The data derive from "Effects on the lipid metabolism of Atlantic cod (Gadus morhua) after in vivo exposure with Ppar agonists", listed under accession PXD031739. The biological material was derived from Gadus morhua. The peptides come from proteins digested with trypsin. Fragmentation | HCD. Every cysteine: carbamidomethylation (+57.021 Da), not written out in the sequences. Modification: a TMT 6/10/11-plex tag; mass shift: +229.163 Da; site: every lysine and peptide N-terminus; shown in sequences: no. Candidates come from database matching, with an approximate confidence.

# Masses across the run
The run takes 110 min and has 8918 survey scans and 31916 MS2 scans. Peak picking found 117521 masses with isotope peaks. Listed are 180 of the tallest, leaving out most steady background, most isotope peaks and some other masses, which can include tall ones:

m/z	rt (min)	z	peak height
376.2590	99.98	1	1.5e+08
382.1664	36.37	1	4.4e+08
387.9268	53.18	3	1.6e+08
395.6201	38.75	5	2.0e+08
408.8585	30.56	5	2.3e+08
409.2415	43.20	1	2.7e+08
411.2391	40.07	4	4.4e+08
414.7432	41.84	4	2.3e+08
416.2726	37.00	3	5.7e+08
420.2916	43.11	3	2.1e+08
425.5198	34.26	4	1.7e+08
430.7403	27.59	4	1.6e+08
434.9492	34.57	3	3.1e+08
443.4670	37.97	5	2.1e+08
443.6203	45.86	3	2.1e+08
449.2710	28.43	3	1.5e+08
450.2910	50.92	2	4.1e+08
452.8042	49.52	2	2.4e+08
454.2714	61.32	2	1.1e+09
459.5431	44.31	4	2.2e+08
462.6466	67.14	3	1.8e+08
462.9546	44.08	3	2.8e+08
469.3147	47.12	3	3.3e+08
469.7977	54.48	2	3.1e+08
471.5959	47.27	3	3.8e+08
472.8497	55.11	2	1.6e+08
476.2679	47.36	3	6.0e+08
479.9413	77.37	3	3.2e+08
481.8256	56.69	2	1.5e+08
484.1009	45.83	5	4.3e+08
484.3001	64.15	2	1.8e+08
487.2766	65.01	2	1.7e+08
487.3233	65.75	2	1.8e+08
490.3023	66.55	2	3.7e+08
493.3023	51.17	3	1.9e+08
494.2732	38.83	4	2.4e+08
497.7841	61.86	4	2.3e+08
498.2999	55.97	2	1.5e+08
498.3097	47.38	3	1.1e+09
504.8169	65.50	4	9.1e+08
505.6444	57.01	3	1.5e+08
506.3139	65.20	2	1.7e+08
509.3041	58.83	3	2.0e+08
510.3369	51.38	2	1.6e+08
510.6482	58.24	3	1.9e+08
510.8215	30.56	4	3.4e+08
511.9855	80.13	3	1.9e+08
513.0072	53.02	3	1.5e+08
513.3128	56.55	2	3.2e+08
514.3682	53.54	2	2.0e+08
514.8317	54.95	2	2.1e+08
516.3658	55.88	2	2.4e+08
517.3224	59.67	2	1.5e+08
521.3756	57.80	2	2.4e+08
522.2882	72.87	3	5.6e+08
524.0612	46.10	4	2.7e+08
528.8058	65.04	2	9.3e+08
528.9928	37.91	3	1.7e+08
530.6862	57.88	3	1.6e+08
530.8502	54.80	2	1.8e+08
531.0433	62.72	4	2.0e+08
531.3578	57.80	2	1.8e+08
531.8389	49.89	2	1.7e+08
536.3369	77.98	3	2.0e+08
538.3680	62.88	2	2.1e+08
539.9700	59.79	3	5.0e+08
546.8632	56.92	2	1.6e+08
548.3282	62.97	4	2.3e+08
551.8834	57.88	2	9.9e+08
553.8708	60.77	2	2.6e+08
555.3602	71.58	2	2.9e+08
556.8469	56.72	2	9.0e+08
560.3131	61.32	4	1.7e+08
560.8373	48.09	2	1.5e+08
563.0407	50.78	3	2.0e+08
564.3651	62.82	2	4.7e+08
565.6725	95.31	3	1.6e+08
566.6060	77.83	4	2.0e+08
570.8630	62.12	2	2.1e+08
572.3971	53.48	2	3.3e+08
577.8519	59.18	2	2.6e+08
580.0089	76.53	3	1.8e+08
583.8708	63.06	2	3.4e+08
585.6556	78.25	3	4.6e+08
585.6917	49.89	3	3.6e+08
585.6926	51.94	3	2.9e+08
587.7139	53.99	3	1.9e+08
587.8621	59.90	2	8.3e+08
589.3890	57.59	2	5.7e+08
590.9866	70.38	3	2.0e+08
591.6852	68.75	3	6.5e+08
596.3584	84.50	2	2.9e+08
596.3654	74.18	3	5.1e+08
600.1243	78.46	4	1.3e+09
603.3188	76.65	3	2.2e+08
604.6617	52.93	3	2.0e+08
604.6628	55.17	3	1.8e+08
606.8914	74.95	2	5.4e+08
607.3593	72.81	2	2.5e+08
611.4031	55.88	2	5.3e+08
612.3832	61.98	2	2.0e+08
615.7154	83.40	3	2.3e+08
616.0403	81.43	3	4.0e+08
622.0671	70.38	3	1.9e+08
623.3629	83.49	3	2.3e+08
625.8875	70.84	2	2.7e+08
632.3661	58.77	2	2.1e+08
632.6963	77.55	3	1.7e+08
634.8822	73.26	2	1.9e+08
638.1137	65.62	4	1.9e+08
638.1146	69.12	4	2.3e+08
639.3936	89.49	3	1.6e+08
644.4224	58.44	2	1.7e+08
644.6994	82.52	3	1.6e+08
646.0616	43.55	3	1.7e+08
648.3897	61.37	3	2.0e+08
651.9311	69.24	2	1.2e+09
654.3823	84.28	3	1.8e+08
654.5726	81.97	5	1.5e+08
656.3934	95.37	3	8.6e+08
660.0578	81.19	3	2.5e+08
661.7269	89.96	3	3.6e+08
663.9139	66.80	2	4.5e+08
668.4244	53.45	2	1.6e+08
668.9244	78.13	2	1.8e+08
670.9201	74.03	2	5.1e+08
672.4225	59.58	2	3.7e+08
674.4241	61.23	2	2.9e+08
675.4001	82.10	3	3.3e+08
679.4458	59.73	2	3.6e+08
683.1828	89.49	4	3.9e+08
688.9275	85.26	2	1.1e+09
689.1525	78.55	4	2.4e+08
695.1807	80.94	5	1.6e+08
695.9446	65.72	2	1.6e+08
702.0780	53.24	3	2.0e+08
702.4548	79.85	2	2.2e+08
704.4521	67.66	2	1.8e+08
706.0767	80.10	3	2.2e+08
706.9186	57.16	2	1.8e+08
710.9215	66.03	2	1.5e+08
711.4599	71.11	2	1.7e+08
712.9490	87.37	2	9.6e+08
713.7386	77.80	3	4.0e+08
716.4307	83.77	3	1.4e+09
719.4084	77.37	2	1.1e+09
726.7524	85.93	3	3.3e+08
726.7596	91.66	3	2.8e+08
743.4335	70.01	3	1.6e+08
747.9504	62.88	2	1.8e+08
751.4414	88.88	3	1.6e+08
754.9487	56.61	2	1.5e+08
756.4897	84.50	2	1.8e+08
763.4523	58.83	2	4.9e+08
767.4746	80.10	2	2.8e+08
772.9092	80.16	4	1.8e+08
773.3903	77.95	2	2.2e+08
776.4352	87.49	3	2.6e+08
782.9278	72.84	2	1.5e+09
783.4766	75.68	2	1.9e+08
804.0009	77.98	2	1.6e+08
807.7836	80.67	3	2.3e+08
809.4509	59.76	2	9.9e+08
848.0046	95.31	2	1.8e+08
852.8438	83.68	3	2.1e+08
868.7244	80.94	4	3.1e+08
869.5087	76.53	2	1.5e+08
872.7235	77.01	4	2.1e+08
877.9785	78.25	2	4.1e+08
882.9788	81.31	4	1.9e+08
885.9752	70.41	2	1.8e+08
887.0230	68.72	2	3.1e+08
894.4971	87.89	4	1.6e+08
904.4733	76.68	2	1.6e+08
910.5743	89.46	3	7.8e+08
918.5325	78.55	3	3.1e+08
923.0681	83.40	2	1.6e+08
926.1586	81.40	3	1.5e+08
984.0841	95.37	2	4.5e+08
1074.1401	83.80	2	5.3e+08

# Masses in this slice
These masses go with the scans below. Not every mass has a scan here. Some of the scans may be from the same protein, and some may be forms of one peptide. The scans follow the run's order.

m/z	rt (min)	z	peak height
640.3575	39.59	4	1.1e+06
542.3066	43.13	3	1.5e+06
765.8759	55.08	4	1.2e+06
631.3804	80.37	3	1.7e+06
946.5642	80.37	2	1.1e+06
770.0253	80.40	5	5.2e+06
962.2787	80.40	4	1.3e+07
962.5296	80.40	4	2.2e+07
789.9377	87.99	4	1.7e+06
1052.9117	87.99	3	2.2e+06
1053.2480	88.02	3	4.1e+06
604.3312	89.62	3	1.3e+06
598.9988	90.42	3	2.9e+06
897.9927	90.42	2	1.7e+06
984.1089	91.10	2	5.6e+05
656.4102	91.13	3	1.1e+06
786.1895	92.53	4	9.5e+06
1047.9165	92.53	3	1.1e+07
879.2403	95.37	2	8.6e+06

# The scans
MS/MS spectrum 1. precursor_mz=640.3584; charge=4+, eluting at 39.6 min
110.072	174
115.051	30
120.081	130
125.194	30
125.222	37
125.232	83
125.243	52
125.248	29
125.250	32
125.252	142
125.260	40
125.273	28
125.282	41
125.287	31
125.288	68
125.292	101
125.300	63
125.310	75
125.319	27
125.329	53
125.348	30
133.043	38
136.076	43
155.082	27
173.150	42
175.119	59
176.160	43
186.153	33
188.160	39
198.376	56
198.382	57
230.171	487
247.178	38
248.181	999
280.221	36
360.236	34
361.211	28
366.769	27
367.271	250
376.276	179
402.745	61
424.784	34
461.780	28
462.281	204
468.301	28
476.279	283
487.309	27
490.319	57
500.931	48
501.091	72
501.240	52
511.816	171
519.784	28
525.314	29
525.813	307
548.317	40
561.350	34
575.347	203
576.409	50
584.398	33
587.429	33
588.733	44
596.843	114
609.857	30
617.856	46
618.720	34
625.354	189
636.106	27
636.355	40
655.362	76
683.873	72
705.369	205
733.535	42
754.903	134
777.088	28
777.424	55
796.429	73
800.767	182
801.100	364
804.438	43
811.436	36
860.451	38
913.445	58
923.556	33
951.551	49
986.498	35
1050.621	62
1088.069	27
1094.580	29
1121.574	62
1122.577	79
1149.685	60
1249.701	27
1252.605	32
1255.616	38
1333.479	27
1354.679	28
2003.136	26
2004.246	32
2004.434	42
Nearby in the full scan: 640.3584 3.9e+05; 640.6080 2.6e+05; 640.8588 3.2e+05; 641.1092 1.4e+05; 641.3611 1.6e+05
Fragment ions:
- 120.081: imm(F)
- 133.043: imm(C(cam))
- 230.171: intact tag
- 367.271: y2++
- 376.276: y1
- 402.745: b3++
- 424.784: y3++
- 468.301: y4++
- 476.279: b4++
- 525.813: b5++
- 548.317: y5++
- 575.347: b6++
- 587.429: b1
- 596.843: y6++
- 625.354: y7++
- 636.106: parent-NH3++++
- 636.355: parent-NH3++++ iso1
- 655.362: b7++
- 683.873: b8++
- 705.369: y8++
- 733.535: y2
- 754.903: y9++
- 804.438: y10++
- 913.445: b12++
- 923.556: a4
- 951.551: b4
- 986.498: y13++
- 1050.621: b5
- 1149.685: b6
- 1249.701: y7
ID: KCGFVVCGPCSDKK (secure, 99%)

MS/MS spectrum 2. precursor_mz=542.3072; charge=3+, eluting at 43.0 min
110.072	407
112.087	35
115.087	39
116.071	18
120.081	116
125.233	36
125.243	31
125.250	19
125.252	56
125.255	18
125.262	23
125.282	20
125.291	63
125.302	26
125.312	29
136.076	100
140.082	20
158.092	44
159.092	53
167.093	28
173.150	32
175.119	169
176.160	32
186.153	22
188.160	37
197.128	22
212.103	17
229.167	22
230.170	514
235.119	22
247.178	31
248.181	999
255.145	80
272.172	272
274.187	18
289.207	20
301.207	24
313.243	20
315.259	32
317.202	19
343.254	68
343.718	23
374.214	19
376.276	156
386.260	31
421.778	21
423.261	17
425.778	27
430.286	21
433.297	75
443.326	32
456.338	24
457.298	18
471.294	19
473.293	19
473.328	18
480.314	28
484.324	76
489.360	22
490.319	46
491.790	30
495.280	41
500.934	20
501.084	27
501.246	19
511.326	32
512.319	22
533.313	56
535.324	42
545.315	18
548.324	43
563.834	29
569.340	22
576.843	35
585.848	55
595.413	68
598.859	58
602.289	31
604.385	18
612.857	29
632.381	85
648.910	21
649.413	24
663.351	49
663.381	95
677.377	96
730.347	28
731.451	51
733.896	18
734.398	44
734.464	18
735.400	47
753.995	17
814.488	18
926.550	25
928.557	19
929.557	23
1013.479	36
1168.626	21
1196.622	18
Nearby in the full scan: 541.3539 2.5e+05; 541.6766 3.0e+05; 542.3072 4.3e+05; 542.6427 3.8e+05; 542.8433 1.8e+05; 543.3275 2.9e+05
Fragment ions:
- 112.087: imm(R-NH3)
- 158.092: y1-NH3
- 159.092: imm(W)
- 175.119: y1
- 230.170: intact tag
- 255.145: y2-NH3
- 272.172: y2
- 315.259: a1
- 343.254: b1
- 456.338: b2
- 512.319: b6++
- 569.340: b7++
- 595.413: b3-NH3
- 602.289: y5
- 612.857: b8++
- 677.377: b9++
- 730.347: y6
- 1013.479: y8
ID: ILRPWQNSEPR (probable, 95%)

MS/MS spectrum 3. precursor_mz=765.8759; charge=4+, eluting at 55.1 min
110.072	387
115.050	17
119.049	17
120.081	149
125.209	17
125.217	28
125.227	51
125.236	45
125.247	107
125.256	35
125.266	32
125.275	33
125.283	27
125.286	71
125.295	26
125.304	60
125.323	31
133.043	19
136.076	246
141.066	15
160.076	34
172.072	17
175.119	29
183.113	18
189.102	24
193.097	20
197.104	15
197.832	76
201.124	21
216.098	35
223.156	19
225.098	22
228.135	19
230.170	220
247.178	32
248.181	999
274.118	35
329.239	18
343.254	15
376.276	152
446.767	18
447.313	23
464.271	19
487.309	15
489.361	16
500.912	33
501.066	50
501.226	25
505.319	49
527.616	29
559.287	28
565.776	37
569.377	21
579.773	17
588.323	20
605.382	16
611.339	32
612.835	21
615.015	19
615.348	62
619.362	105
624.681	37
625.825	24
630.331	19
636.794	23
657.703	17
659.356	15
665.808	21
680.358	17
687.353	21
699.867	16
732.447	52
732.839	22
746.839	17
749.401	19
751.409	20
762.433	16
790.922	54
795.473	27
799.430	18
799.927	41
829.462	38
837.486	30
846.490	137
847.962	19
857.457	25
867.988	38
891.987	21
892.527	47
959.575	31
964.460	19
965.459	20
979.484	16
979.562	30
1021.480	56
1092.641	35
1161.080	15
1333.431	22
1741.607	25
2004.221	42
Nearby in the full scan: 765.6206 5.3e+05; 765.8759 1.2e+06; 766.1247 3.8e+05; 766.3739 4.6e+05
Fragment ions: none made
ID: no peptide assigned

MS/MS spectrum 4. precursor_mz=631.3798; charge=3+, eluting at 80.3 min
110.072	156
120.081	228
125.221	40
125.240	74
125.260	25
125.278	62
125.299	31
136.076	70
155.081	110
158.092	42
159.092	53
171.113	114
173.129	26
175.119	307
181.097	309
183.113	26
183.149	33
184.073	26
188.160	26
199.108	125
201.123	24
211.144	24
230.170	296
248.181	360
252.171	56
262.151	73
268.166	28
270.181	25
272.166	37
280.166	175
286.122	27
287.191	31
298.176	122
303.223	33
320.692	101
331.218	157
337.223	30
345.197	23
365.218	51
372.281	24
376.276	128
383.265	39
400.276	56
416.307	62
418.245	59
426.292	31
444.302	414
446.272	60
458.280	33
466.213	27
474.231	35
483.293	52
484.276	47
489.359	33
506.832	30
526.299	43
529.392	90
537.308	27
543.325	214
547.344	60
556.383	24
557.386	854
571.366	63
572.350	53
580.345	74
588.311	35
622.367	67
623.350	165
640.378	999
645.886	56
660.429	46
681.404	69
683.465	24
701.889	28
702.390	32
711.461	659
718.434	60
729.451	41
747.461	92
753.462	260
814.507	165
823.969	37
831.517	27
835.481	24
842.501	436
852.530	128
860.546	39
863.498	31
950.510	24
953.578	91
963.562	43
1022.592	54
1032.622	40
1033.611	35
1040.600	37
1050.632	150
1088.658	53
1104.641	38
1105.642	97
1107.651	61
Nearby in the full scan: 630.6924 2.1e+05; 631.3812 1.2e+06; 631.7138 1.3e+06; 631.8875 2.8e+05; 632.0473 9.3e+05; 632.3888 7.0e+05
Fragment ions:
- 155.081: internal PG
- 158.092: y1-NH3
- 171.113: internal GL
- 173.129: internal TV-CO
- 175.119: y1
- 181.097: internal PT-H2O
- 183.113: internal TV-H2O
- 183.149: internal IP-CO
- 199.108: internal PT
- 201.123: internal TV
- 211.144: internal IP
- 230.170: intact tag
- 268.166: internal IPG
- 272.166: y5++
- 280.166: internal PTV-H2O
- 286.122: internal PGM
- 298.176: internal PTV
- 303.223: a1
- 320.692: y6++
- 331.218: b1
- 365.218: internal IPPG
- 416.307: a2
- 426.292: b2-H2O
- 444.302: b2
- 446.272: y4
- 526.299: y5-NH3
- 529.392: a3
- 543.325: y5
- 557.386: b3
- 622.367: y6-H2O
- 623.350: y6-NH3
- 640.378: y6
- 683.465: a5
- 711.461: b5
- 753.462: y7
- 814.507: a6
- 842.501: b6
- 852.530: y8
- 953.578: y9
- 1022.592: b8-H2O
- 1032.622: y10-H2O
- 1033.611: y10-NH3
- 1040.600: b8
- 1050.632: y10
ID: TIIPGMPTVIPPGLTR (secure, 99%)

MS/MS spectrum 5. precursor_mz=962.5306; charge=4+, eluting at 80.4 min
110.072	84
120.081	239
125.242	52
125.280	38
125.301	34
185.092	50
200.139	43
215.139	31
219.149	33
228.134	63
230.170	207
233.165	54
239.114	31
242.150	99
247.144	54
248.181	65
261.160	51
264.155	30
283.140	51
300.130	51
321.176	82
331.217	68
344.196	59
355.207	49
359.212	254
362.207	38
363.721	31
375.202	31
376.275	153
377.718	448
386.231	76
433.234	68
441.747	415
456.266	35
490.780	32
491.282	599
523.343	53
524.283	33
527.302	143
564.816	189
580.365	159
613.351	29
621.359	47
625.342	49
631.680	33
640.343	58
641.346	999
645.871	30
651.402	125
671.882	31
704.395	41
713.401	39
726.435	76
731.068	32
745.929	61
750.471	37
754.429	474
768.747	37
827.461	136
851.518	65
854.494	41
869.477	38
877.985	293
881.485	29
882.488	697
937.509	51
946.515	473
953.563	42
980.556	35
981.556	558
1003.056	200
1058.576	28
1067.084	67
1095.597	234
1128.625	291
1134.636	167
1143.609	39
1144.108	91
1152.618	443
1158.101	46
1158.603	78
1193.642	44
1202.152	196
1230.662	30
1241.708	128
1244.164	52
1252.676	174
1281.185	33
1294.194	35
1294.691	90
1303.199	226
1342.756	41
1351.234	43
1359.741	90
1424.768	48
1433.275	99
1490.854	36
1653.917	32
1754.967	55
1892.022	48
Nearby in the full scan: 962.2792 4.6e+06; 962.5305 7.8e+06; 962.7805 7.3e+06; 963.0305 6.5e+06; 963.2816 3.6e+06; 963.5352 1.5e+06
Fragment ions:
- 110.072: imm(H)
- 120.081: imm(F)
- 200.139: internal NI-CO
- 215.139: internal LT
- 219.149: internal VF-CO
- 228.134: internal NI
- 230.170: intact tag
- 233.165: internal FL-CO
- 239.114: internal HT
- 242.150: internal IQ
- 247.144: internal VF
- 261.160: internal FL
- 283.140: internal PAN
- 300.130: internal NGQ
- 331.217: a1
- 344.196: internal FLT-H2O
- 359.212: b1
- 362.207: internal FLT
- 375.202: internal QVF
- 376.275: y1
- 456.266: b2
- 490.780: y7++
- 491.282: y7++ iso1
- 523.343: y2
- 524.283: internal PANIQ
- 527.302: b3
- 580.365: y3
- 613.351: a4
- 641.346: b4
- 645.871: y10++
- 651.402: y4
- 726.435: a5
- 745.929: y12++
- 750.471: y5
- 754.429: b5
- 768.747: y19+++
- 827.461: y13++
- 851.518: y6
- 854.494: a6
- 869.477: y14-NH3++
- 877.985: y14++
- 882.488: b6
- 937.509: y15-H2O++
- 946.515: y15++
- 953.563: a7
- 980.556: y7
- 981.556: b7
- 1003.056: y16++
- 1058.576: y17-NH3++
- 1067.084: y17++
- 1095.597: y18++
- 1128.625: b8
- 1134.636: y9
- 1143.609: y19-H2O++
- 1144.108: y19-NH3++
- 1152.618: y19++
- 1193.642: y20-NH3++
- 1202.152: y20++
- 1241.708: b9
- 1244.164: y21-NH3++
- 1252.676: y21++
- 1294.194: y22-H2O++
- 1294.691: y22-NH3++
- 1303.199: y22++
- 1342.756: b10
- 1351.234: y23-NH3++
- 1359.741: y23++
- 1424.768: b24-H2O++
- 1433.275: y24++
- 1490.854: y12
- 1653.917: y13
- 1754.967: y14
- 1892.022: y15
ID: EPANIQVFLTTVNGQIHTYTVRPGETVAGFK via the M+1 peak (secure, 99%)

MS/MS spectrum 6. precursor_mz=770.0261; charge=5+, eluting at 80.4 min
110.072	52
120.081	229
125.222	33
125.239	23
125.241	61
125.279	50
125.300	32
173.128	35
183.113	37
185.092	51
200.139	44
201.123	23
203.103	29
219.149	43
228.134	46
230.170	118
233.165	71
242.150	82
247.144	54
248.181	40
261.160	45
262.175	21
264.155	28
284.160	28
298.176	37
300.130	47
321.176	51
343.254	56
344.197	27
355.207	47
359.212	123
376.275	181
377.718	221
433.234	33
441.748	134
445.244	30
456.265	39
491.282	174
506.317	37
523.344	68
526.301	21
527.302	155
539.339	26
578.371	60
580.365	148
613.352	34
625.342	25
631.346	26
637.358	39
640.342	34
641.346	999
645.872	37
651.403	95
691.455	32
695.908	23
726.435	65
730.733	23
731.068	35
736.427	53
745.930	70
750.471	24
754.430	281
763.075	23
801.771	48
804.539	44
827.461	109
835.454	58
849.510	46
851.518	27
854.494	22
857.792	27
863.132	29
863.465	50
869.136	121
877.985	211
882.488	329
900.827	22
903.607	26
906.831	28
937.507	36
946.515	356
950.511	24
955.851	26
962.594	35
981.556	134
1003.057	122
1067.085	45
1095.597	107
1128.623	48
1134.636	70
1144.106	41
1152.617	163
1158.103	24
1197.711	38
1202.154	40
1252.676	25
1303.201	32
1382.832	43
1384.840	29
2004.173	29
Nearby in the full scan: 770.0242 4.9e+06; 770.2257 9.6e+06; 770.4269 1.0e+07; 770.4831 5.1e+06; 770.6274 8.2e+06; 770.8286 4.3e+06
Fragment ions:
- 110.072: imm(H)
- 120.081: imm(F)
- 173.128: internal TV-CO
- 183.113: internal TV-H2O
- 185.092: internal TT-H2O
- 200.139: internal NI-CO
- 201.123: internal TV
- 203.103: internal TT
- 219.149: internal VF-CO
- 228.134: internal NI
- 230.170: intact tag
- 233.165: internal FL-CO
- 242.150: internal IQ
- 247.144: internal VF
- 261.160: internal FL
- 262.175: y2++
- 300.130: internal NGQ
- 359.212: b1
- 376.275: y1
- 456.265: b2
- 506.317: y2-NH3
- 523.344: y2
- 527.302: b3
- 580.365: y3
- 613.352: a4
- 631.346: y15+++
- 637.358: y10-NH3++
- 641.346: b4
- 645.872: y10++
- 651.403: y4
- 726.435: a5
- 730.733: y18+++
- 731.068: y18+++ iso1
- 745.930: y12++
- 750.471: y5
- 754.430: b5
- 801.771: y20+++
- 827.461: y13++
- 835.454: y21+++
- 851.518: y6
- 854.494: a6
- 869.136: y22+++
- 877.985: y14++
- 882.488: b6
- 906.831: y23+++
- 937.507: y15-H2O++
- 946.515: y15++
- 955.851: y24+++
- 981.556: b7
- 1003.057: y16++
- 1067.085: y17++
- 1095.597: y18++
- 1128.623: b8
- 1134.636: y9
- 1144.106: y19-NH3++
- 1152.617: y19++
- 1202.154: y20++
- 1252.676: y21++
- 1303.201: y22++
ID: EPANIQVFLTTVNGQIHTYTVRPGETVAGFK (secure, 99%)

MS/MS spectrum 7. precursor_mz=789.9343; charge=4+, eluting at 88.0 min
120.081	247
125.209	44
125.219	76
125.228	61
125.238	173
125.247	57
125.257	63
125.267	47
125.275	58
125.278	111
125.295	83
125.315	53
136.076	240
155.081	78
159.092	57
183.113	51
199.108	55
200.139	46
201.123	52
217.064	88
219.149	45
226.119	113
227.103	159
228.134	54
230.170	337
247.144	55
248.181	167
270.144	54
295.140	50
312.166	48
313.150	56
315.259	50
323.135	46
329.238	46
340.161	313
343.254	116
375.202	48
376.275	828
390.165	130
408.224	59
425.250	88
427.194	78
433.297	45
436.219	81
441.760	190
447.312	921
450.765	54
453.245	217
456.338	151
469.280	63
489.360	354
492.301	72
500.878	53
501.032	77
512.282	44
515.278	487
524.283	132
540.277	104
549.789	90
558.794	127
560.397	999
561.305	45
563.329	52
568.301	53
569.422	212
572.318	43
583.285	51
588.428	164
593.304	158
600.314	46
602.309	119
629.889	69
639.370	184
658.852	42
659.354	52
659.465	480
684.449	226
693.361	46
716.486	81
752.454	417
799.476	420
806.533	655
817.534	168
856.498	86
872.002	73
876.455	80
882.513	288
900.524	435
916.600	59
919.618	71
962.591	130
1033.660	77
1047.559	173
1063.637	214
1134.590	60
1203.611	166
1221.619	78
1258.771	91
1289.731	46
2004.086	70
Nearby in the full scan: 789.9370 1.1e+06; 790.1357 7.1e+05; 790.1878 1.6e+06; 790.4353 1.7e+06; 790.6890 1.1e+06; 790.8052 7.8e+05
Fragment ions:
- 120.081: imm(F)
- 136.076: imm(Y)
- 155.081: internal PG
- 183.113: internal SL-H2O
- 200.139: internal NI-CO
- 201.123: internal SL
- 219.149: internal FV-CO
- 226.119: internal PGA
- 228.134: internal NI
- 230.170: intact tag
- 247.144: internal FV
- 313.150: internal SPGA
- 315.259: a1
- 340.161: internal PGAN
- 343.254: b1
- 375.202: internal NIF
- 376.275: y1
- 447.312: y2
- 453.245: internal PGANI
- 456.338: b2
- 560.397: y3
- 569.422: b3
- 600.314: internal PGANIF
- 629.889: y10++
- 659.465: y4
- 684.449: b4
- 799.476: b5
- 806.533: y5
- 882.513: b6-H2O
- 900.524: b6
- 919.618: y6
- 1033.660: y7
- 1047.559: b7
- 1134.590: b8
- 1203.611: b9-H2O
- 1221.619: b9
- 1258.771: y10
ID: IILDDTM[+15.9949]SSLSAYGVSPGANIFVLAK (secure, 99%)

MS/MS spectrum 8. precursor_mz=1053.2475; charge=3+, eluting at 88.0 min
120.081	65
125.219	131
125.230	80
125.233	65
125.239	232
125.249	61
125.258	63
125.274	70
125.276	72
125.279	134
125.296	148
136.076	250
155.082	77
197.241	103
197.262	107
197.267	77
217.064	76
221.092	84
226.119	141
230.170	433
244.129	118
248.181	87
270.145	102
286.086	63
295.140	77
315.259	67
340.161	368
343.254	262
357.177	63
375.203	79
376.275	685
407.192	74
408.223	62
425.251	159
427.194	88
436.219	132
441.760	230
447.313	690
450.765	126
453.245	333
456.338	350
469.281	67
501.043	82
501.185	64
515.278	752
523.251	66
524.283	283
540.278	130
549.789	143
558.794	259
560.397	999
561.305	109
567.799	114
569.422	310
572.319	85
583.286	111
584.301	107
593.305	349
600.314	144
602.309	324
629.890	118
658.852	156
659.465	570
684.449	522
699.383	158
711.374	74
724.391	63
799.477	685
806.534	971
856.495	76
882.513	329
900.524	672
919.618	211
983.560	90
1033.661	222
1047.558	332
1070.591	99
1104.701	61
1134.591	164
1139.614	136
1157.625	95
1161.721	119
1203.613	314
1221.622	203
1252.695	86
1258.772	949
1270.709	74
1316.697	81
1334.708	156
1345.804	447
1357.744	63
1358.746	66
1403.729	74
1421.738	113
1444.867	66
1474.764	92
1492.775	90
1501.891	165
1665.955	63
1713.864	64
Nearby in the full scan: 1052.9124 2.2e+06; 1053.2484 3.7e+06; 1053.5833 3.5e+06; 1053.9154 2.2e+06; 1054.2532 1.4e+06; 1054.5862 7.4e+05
Fragment ions:
- 120.081: imm(F)
- 136.076: imm(Y)
- 155.082: internal PG
- 221.092: internal YG
- 226.119: internal PGA
- 230.170: intact tag
- 244.129: internal GVS
- 315.259: a1
- 340.161: internal PGAN
- 343.254: b1
- 375.203: internal NIF
- 376.275: y1
- 407.192: internal YGVS
- 447.313: y2
- 453.245: internal PGANI
- 456.338: b2
- 560.397: y3
- 569.422: b3
- 600.314: internal PGANIF
- 629.890: y10++
- 659.465: y4
- 684.449: b4
- 799.477: b5
- 806.534: y5
- 882.513: b6-H2O
- 900.524: b6
- 919.618: y6
- 983.560: b7-CH4SO
- 1033.661: y7
- 1047.558: b7
- 1070.591: b8-CH4SO
- 1104.701: y8
- 1134.591: b8
- 1157.625: b9-CH4SO
- 1161.721: y9
- 1203.613: b9-H2O
- 1221.622: b9
- 1258.772: y10
- 1270.709: b10-CH4SO
- 1316.697: b10-H2O
- 1334.708: b10
- 1345.804: y11
- 1357.744: b11-CH4SO
- 1358.746: b11-CH4SO iso1
- 1403.729: b11-H2O
- 1421.738: b11
- 1444.867: y12
- 1474.764: b12-H2O
- 1492.775: b12
- 1501.891: y13
ID: IILDDTM[+15.9949]SSLSAYGVSPGANIFVLAK via the M+1 peak (secure, 99%)

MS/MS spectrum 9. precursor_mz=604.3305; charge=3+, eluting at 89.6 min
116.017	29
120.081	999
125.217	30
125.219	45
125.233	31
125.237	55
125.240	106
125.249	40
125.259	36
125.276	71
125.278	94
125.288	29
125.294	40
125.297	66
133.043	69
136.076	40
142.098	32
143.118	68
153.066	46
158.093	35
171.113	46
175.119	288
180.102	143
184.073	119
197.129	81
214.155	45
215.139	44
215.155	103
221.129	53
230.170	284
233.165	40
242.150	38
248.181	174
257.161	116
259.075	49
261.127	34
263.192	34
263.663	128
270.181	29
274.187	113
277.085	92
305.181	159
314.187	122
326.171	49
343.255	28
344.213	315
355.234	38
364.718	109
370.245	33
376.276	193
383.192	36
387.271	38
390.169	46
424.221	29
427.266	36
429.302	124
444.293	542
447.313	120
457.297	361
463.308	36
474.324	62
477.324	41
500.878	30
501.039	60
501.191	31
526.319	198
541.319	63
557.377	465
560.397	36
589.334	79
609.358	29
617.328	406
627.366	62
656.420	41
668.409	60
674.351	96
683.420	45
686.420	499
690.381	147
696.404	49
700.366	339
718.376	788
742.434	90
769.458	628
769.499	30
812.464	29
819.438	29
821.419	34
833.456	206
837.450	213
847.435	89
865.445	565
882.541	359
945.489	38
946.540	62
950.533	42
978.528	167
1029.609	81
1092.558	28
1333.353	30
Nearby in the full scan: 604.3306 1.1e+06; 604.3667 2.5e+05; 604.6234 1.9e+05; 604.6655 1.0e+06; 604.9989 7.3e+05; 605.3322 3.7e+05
Fragment ions:
- 120.081: imm(F)
- 133.043: imm(C(cam))
- 143.118: internal IG-CO
- 158.093: y1-NH3
- 171.113: internal IG
- 175.119: y1
- 230.170: intact tag
- 257.161: y2-NH3
- 259.075: internal M[+15.9949]E-H2O
- 261.127: internal LM[+15.9949]
- 270.181: internal GIV
- 274.187: y2
- 277.085: internal M[+15.9949]E
- 344.213: b1
- 370.245: y3-NH3
- 387.271: y3
- 390.169: internal LM[+15.9949]E
- 427.266: y4-NH3
- 429.302: a2
- 444.293: y4
- 457.297: b2
- 557.377: y5
- 589.334: a3
- 617.328: b3
- 668.409: y6-H2O
- 686.420: y6
- 690.381: a4
- 700.366: b4-H2O
- 718.376: b4
- 769.458: y7-CH4SO
- 833.456: y7
- 837.450: a5
- 847.435: b5-H2O
- 865.445: b5
- 882.541: y8-CH4SO
- 946.540: y8
- 950.533: a6
- 978.528: b6
- 1029.609: y9-CH4SO
ID: NICTFLM[+15.9949]EIGIVR (secure, 99%)

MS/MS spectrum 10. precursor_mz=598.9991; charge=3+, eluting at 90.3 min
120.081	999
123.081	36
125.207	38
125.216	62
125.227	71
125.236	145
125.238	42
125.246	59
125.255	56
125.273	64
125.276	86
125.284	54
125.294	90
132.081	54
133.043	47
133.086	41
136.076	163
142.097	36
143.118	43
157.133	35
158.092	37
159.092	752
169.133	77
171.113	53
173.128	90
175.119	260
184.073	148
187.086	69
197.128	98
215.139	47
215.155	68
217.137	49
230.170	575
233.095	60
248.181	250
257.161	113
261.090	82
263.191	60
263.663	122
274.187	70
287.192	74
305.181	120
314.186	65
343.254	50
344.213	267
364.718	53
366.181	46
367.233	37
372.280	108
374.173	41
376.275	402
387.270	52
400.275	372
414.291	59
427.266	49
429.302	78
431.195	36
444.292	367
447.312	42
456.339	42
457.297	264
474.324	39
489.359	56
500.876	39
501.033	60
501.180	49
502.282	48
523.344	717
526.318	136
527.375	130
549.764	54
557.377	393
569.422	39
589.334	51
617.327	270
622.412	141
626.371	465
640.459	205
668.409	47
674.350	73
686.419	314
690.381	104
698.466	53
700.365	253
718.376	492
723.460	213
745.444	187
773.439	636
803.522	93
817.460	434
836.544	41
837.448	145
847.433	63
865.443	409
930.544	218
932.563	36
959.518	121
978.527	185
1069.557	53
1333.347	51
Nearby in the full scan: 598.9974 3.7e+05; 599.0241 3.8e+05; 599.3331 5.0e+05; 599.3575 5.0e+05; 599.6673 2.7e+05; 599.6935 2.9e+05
Against scan 9, this peptide measures about 15.99 Da lighter. The peaks in common include scan 9's b5, b6, y1, y2, y3, y4, y5 and y6. Shifted by that mass: scan 9's y7 to 817.460, y8 to 930.544.
Fragment ions:
- 120.081: imm(F)
- 133.043: imm(C(cam))
- 158.092: y1-NH3
- 175.119: y1
- 230.170: intact tag
- 257.161: y2-NH3
- 274.187: y2
- 344.213: b1
- 374.173: internal LME
- 387.270: y3
- 427.266: y4-NH3
- 429.302: a2
- 431.195: internal MEIG
- 444.292: y4
- 457.297: b2
- 557.377: y5
- 589.334: a3
- 617.327: b3
- 668.409: y6-H2O
- 686.419: y6
- 690.381: a4
- 700.365: b4-H2O
- 718.376: b4
- 817.460: y7
- 837.448: a5
- 847.433: b5-H2O
- 865.443: b5
- 930.544: y8
- 978.527: b6
ID: NICTFLMEIGIVR (secure, 99%)
Likely co-fragmented peptide: GIPEFWLTVFK, 3+, precursor 599.02. Ions: y1 376.275, b2 400.275, y2 523.344, y3 622.412, b4 626.371, y4 723.460, b5 773.439, y5 836.544, b6 959.518

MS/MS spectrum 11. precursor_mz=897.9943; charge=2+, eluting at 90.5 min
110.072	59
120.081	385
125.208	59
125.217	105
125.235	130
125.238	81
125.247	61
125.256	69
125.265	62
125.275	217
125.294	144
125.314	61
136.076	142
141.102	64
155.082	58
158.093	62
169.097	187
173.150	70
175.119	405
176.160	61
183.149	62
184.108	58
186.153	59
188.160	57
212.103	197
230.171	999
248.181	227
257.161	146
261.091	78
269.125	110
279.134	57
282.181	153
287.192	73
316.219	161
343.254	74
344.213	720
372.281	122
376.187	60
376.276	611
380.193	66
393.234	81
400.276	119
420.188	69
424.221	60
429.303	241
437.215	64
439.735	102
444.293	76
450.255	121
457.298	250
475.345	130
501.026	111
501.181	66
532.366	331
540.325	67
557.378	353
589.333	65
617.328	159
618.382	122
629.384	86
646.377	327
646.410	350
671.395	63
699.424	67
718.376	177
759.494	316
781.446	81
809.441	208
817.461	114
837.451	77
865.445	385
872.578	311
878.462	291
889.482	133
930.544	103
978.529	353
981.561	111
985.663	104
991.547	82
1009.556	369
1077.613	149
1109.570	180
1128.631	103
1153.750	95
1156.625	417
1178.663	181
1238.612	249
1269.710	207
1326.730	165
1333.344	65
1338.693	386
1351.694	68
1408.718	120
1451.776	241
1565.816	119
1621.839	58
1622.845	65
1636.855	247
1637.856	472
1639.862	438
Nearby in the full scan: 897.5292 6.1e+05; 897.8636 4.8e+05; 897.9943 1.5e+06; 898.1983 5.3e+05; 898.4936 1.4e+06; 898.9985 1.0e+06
Same neutral mass as scan 10, at another charge and at about the same time. The peaks in common include scan 10's b4, b5, b6, y1, y4, y5, y7 and y8.
Fragment ions:
- 120.081: imm(F)
- 158.093: y1-NH3
- 175.119: y1
- 230.171: intact tag
- 257.161: y2-NH3
- 316.219: a1
- 344.213: b1
- 429.303: a2
- 444.293: y4
- 457.298: b2
- 557.378: y5
- 589.333: a3
- 617.328: b3
- 718.376: b4
- 817.461: y7
- 837.451: a5
- 865.445: b5
- 889.482: parent-NH3++
- 930.544: y8
- 978.529: b6
- 1077.613: y9
- 1109.570: b7
- 1178.663: y10
- 1238.612: b8
- 1338.693: y11
- 1351.694: b9
- 1408.718: b10
- 1451.776: y12
ID: NICTFLMEIGIVR (secure, 99%)

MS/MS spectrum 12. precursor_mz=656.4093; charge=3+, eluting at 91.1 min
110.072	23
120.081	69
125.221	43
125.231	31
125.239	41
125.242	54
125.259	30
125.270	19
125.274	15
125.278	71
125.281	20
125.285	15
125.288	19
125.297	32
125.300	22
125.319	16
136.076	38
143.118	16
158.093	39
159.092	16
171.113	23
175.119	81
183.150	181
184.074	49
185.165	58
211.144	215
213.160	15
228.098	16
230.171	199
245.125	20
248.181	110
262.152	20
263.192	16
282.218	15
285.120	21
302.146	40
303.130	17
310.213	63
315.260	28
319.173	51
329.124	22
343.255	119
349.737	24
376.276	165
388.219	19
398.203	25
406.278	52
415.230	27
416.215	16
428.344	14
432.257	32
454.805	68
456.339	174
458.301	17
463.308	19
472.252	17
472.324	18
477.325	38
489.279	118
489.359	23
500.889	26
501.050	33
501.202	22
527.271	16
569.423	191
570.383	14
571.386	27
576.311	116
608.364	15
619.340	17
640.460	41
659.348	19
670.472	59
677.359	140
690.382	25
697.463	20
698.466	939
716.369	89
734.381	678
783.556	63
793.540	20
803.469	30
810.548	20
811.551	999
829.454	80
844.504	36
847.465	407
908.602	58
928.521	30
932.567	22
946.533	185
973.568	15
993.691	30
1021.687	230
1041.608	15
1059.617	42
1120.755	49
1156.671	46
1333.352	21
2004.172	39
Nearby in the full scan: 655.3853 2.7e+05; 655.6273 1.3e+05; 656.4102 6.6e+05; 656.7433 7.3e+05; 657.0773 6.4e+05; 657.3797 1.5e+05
Fragment ions:
- 143.118: internal IG-CO
- 158.093: y1-NH3
- 171.113: internal IG
- 175.119: y1
- 183.150: internal LP-CO
- 185.165: internal LV-CO
- 211.144: internal LP
- 213.160: internal LV
- 230.171: intact tag
- 245.125: y2-NH3
- 262.152: y2
- 302.146: y3-NH3
- 303.130: internal GTSG
- 310.213: internal PLV
- 315.260: a1
- 319.173: y3
- 343.255: b1
- 415.230: y4-NH3
- 428.344: a2
- 432.257: y4
- 456.339: b2
- 472.252: y5-NH3
- 489.279: y5
- 569.423: b3
- 576.311: y6
- 659.348: y7-H2O
- 670.472: a4
- 677.359: y7
- 698.466: b4
- 716.369: y8-H2O
- 734.381: y8
- 783.556: a5
- 793.540: b5-H2O
- 811.551: b5
- 829.454: y9-H2O
- 847.465: y9
- 908.602: b6
- 928.521: y10-H2O
- 946.533: y10
- 993.691: a7
- 1021.687: b7
- 1041.608: y11-H2O
- 1059.617: y11
- 1120.755: b8
- 1156.671: y12
ID: LILELPLVIGTSGLGSR (secure, 99%)

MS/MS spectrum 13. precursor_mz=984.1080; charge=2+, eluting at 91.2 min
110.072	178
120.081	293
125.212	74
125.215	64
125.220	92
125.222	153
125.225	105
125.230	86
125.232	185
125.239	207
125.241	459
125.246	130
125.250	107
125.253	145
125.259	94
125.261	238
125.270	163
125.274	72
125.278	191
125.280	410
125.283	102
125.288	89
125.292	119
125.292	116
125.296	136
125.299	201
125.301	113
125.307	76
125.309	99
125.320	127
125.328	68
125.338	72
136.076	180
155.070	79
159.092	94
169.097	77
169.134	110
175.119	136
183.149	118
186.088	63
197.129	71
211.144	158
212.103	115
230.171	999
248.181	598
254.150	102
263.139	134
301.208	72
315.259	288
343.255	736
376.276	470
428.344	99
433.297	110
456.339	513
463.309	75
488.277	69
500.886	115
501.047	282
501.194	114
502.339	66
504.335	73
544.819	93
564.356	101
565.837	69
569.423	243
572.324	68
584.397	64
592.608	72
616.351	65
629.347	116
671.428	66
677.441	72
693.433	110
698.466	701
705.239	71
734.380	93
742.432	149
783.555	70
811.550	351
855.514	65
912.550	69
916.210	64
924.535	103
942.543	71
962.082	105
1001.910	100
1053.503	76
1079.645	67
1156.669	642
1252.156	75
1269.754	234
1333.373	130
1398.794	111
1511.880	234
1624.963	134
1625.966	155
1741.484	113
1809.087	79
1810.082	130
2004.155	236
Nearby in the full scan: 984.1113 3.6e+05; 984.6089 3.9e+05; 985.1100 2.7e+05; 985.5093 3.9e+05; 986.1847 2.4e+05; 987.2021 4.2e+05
The same neutral mass as scan 12, in a different charge state and at about the same time. Recurring here: that scan's b1, b2, b3, b4, b5, y1, y8 and y12.
Fragment ions:
- 175.119: y1
- 230.171: intact tag
- 315.259: a1
- 343.255: b1
- 428.344: a2
- 456.339: b2
- 569.423: b3
- 698.466: b4
- 734.380: y8
- 783.555: a5
- 811.550: b5
- 1156.669: y12
- 1269.754: y13
- 1398.794: y14
- 1511.880: y15
- 1624.963: y16
- 1625.966: y16 iso1
ID: LILELPLVIGTSGLGSR (probable, 90%)

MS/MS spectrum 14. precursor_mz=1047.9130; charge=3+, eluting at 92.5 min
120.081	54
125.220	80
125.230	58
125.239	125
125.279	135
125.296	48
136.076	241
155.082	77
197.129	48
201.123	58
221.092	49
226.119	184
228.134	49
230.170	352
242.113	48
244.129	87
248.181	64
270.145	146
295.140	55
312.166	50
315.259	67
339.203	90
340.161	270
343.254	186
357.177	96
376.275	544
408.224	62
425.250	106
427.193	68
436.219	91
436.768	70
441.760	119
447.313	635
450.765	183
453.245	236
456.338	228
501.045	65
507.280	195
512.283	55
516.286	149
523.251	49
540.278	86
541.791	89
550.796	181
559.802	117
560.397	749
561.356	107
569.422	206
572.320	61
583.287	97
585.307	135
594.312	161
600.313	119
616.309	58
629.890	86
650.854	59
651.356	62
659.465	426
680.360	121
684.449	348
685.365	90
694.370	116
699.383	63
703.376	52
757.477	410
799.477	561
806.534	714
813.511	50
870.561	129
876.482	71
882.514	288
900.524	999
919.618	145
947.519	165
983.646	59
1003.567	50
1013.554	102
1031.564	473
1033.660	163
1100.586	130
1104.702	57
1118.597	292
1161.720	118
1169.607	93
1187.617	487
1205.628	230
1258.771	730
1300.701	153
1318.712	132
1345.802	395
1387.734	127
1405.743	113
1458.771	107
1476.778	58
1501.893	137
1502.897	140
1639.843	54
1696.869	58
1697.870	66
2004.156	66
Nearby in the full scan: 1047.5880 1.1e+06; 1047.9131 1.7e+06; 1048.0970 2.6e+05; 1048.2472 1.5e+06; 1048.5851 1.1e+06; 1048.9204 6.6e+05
Fragment ions:
- 120.081: imm(F)
- 136.076: imm(Y)
- 155.082: internal PG
- 201.123: internal SL
- 221.092: internal YG
- 226.119: internal PGA
- 228.134: internal NI
- 230.170: intact tag
- 242.113: internal SPG
- 244.129: internal GVS
- 315.259: a1
- 340.161: internal PGAN
- 343.254: b1
- 376.275: y1
- 447.313: y2
- 453.245: internal PGANI
- 456.338: b2
- 560.397: y3
- 569.422: b3
- 600.313: internal PGANIF
- 629.890: y10++
- 659.465: y4
- 684.449: b4
- 799.477: b5
- 806.534: y5
- 882.514: b6-H2O
- 900.524: b6
- 919.618: y6
- 1003.567: y18-NH3++
- 1013.554: b7-H2O
- 1031.564: b7
- 1033.660: y7
- 1100.586: b8-H2O
- 1104.702: y8
- 1118.597: b8
- 1161.720: y9
- 1187.617: b9-H2O
- 1205.628: b9
- 1258.771: y10
- 1300.701: b10-H2O
- 1318.712: b10
- 1345.802: y11
- 1387.734: b11-H2O
- 1405.743: b11
- 1458.771: b12-H2O
- 1476.778: b12
- 1501.893: y13
- 1502.897: y13 iso1
- 1639.843: b13
- 1696.869: b14
- 1697.870: b14 iso1
ID: IILDDTMSSLSAYGVSPGANIFVLAK via the M+1 peak (secure, 99%)

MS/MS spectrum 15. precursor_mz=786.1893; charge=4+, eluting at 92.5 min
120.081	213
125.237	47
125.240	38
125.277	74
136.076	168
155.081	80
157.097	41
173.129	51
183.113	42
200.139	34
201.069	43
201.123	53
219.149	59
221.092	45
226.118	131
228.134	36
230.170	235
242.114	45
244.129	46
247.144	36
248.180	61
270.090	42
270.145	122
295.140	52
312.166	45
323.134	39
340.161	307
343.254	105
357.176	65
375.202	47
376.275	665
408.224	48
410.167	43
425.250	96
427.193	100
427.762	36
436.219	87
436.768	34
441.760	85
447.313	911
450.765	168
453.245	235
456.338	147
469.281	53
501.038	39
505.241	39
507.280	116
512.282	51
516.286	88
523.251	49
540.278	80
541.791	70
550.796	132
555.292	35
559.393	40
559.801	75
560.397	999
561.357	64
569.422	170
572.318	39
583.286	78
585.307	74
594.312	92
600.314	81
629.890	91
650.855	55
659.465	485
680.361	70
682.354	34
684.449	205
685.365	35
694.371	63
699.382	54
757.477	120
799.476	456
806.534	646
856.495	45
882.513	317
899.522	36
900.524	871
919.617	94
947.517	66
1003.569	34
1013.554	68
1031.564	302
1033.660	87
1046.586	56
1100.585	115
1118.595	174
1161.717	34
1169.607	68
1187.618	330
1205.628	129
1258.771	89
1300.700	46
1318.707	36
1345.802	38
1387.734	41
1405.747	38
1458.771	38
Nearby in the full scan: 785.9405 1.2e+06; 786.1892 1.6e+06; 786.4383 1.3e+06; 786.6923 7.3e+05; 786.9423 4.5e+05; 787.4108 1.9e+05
Fragment ions:
- 120.081: imm(F)
- 136.076: imm(Y)
- 155.081: internal PG
- 157.097: internal GV
- 173.129: internal SL-CO
- 183.113: internal SL-H2O
- 200.139: internal NI-CO
- 201.123: internal SL
- 219.149: internal FV-CO
- 221.092: internal YG
- 226.118: internal PGA
- 228.134: internal NI
- 230.170: intact tag
- 242.114: internal SPG
- 244.129: internal GVS
- 247.144: internal FV
- 340.161: internal PGAN
- 343.254: b1
- 375.202: internal NIF
- 376.275: y1
- 447.313: y2
- 453.245: internal PGANI
- 456.338: b2
- 560.397: y3
- 569.422: b3
- 600.314: internal PGANIF
- 629.890: y10++
- 659.465: y4
- 684.449: b4
- 799.476: b5
- 806.534: y5
- 882.513: b6-H2O
- 900.524: b6
- 919.617: y6
- 1003.569: y18-NH3++
- 1013.554: b7-H2O
- 1031.564: b7
- 1033.660: y7
- 1046.586: y19-H2O++
- 1100.585: b8-H2O
- 1118.595: b8
- 1161.717: y9
- 1187.618: b9-H2O
- 1205.628: b9
- 1258.771: y10
- 1300.700: b10-H2O
- 1318.707: b10
- 1345.802: y11
- 1387.734: b11-H2O
- 1405.747: b11
- 1458.771: b12-H2O
ID: IILDDTMSSLSAYGVSPGANIFVLAK via the M+1 peak (secure, 99%)

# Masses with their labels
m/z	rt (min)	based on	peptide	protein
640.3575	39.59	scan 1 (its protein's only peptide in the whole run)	KCGFVVCGPCSDKK	PLEKHF2 (rests on one peptide)
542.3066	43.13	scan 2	ILRPWQNSEPR	sf1
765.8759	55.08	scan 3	unknown	-
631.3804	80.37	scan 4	TIIPGMPTVIPPGLTR	sf1
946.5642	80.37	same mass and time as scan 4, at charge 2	TIIPGMPTVIPPGLTR	sf1
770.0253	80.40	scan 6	EPANIQVFLTTVNGQIHTYTVRPGETVAGFK	ISG15
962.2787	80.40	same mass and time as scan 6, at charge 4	EPANIQVFLTTVNGQIHTYTVRPGETVAGFK	ISG15
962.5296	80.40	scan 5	EPANIQVFLTTVNGQIHTYTVRPGETVAGFK via the M+1 peak	ISG15
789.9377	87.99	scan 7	IILDDTM[+15.9949]SSLSAYGVSPGANIFVLAK	ISG15
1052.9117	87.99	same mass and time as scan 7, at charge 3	IILDDTM[+15.9949]SSLSAYGVSPGANIFVLAK	ISG15
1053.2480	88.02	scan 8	IILDDTM[+15.9949]SSLSAYGVSPGANIFVLAK via the M+1 peak	ISG15
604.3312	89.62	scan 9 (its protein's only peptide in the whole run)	NICTFLM[+15.9949]EIGIVR	eif1b (rests on one peptide)
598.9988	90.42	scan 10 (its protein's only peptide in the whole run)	NICTFLMEIGIVR	eif1b (rests on one peptide)
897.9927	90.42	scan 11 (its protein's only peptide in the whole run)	NICTFLMEIGIVR	eif1b (rests on one peptide)
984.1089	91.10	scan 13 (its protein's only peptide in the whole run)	LILELPLVIGTSGLGSR	txnipa (rests on one peptide)
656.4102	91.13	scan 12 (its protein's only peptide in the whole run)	LILELPLVIGTSGLGSR	txnipa (rests on one peptide)
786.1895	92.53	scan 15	IILDDTMSSLSAYGVSPGANIFVLAK via the M+1 peak	ISG15
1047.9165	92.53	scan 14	IILDDTMSSLSAYGVSPGANIFVLAK via the M+1 peak	ISG15
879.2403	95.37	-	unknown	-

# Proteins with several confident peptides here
- Scans 2 and 4: 2 peptides of Branchpoint-bridging protein (sf1, A0A8C5FKT8). These scans cover residues 109-124 and 339-349 of its 729 residues.
- Scans 5, 6, 7, 8, 14 and 15: 2 peptides of ISG15 ubiquitin like modifier (ISG15, Q06Z45). These scans cover residues 52-108 of its 158 residues.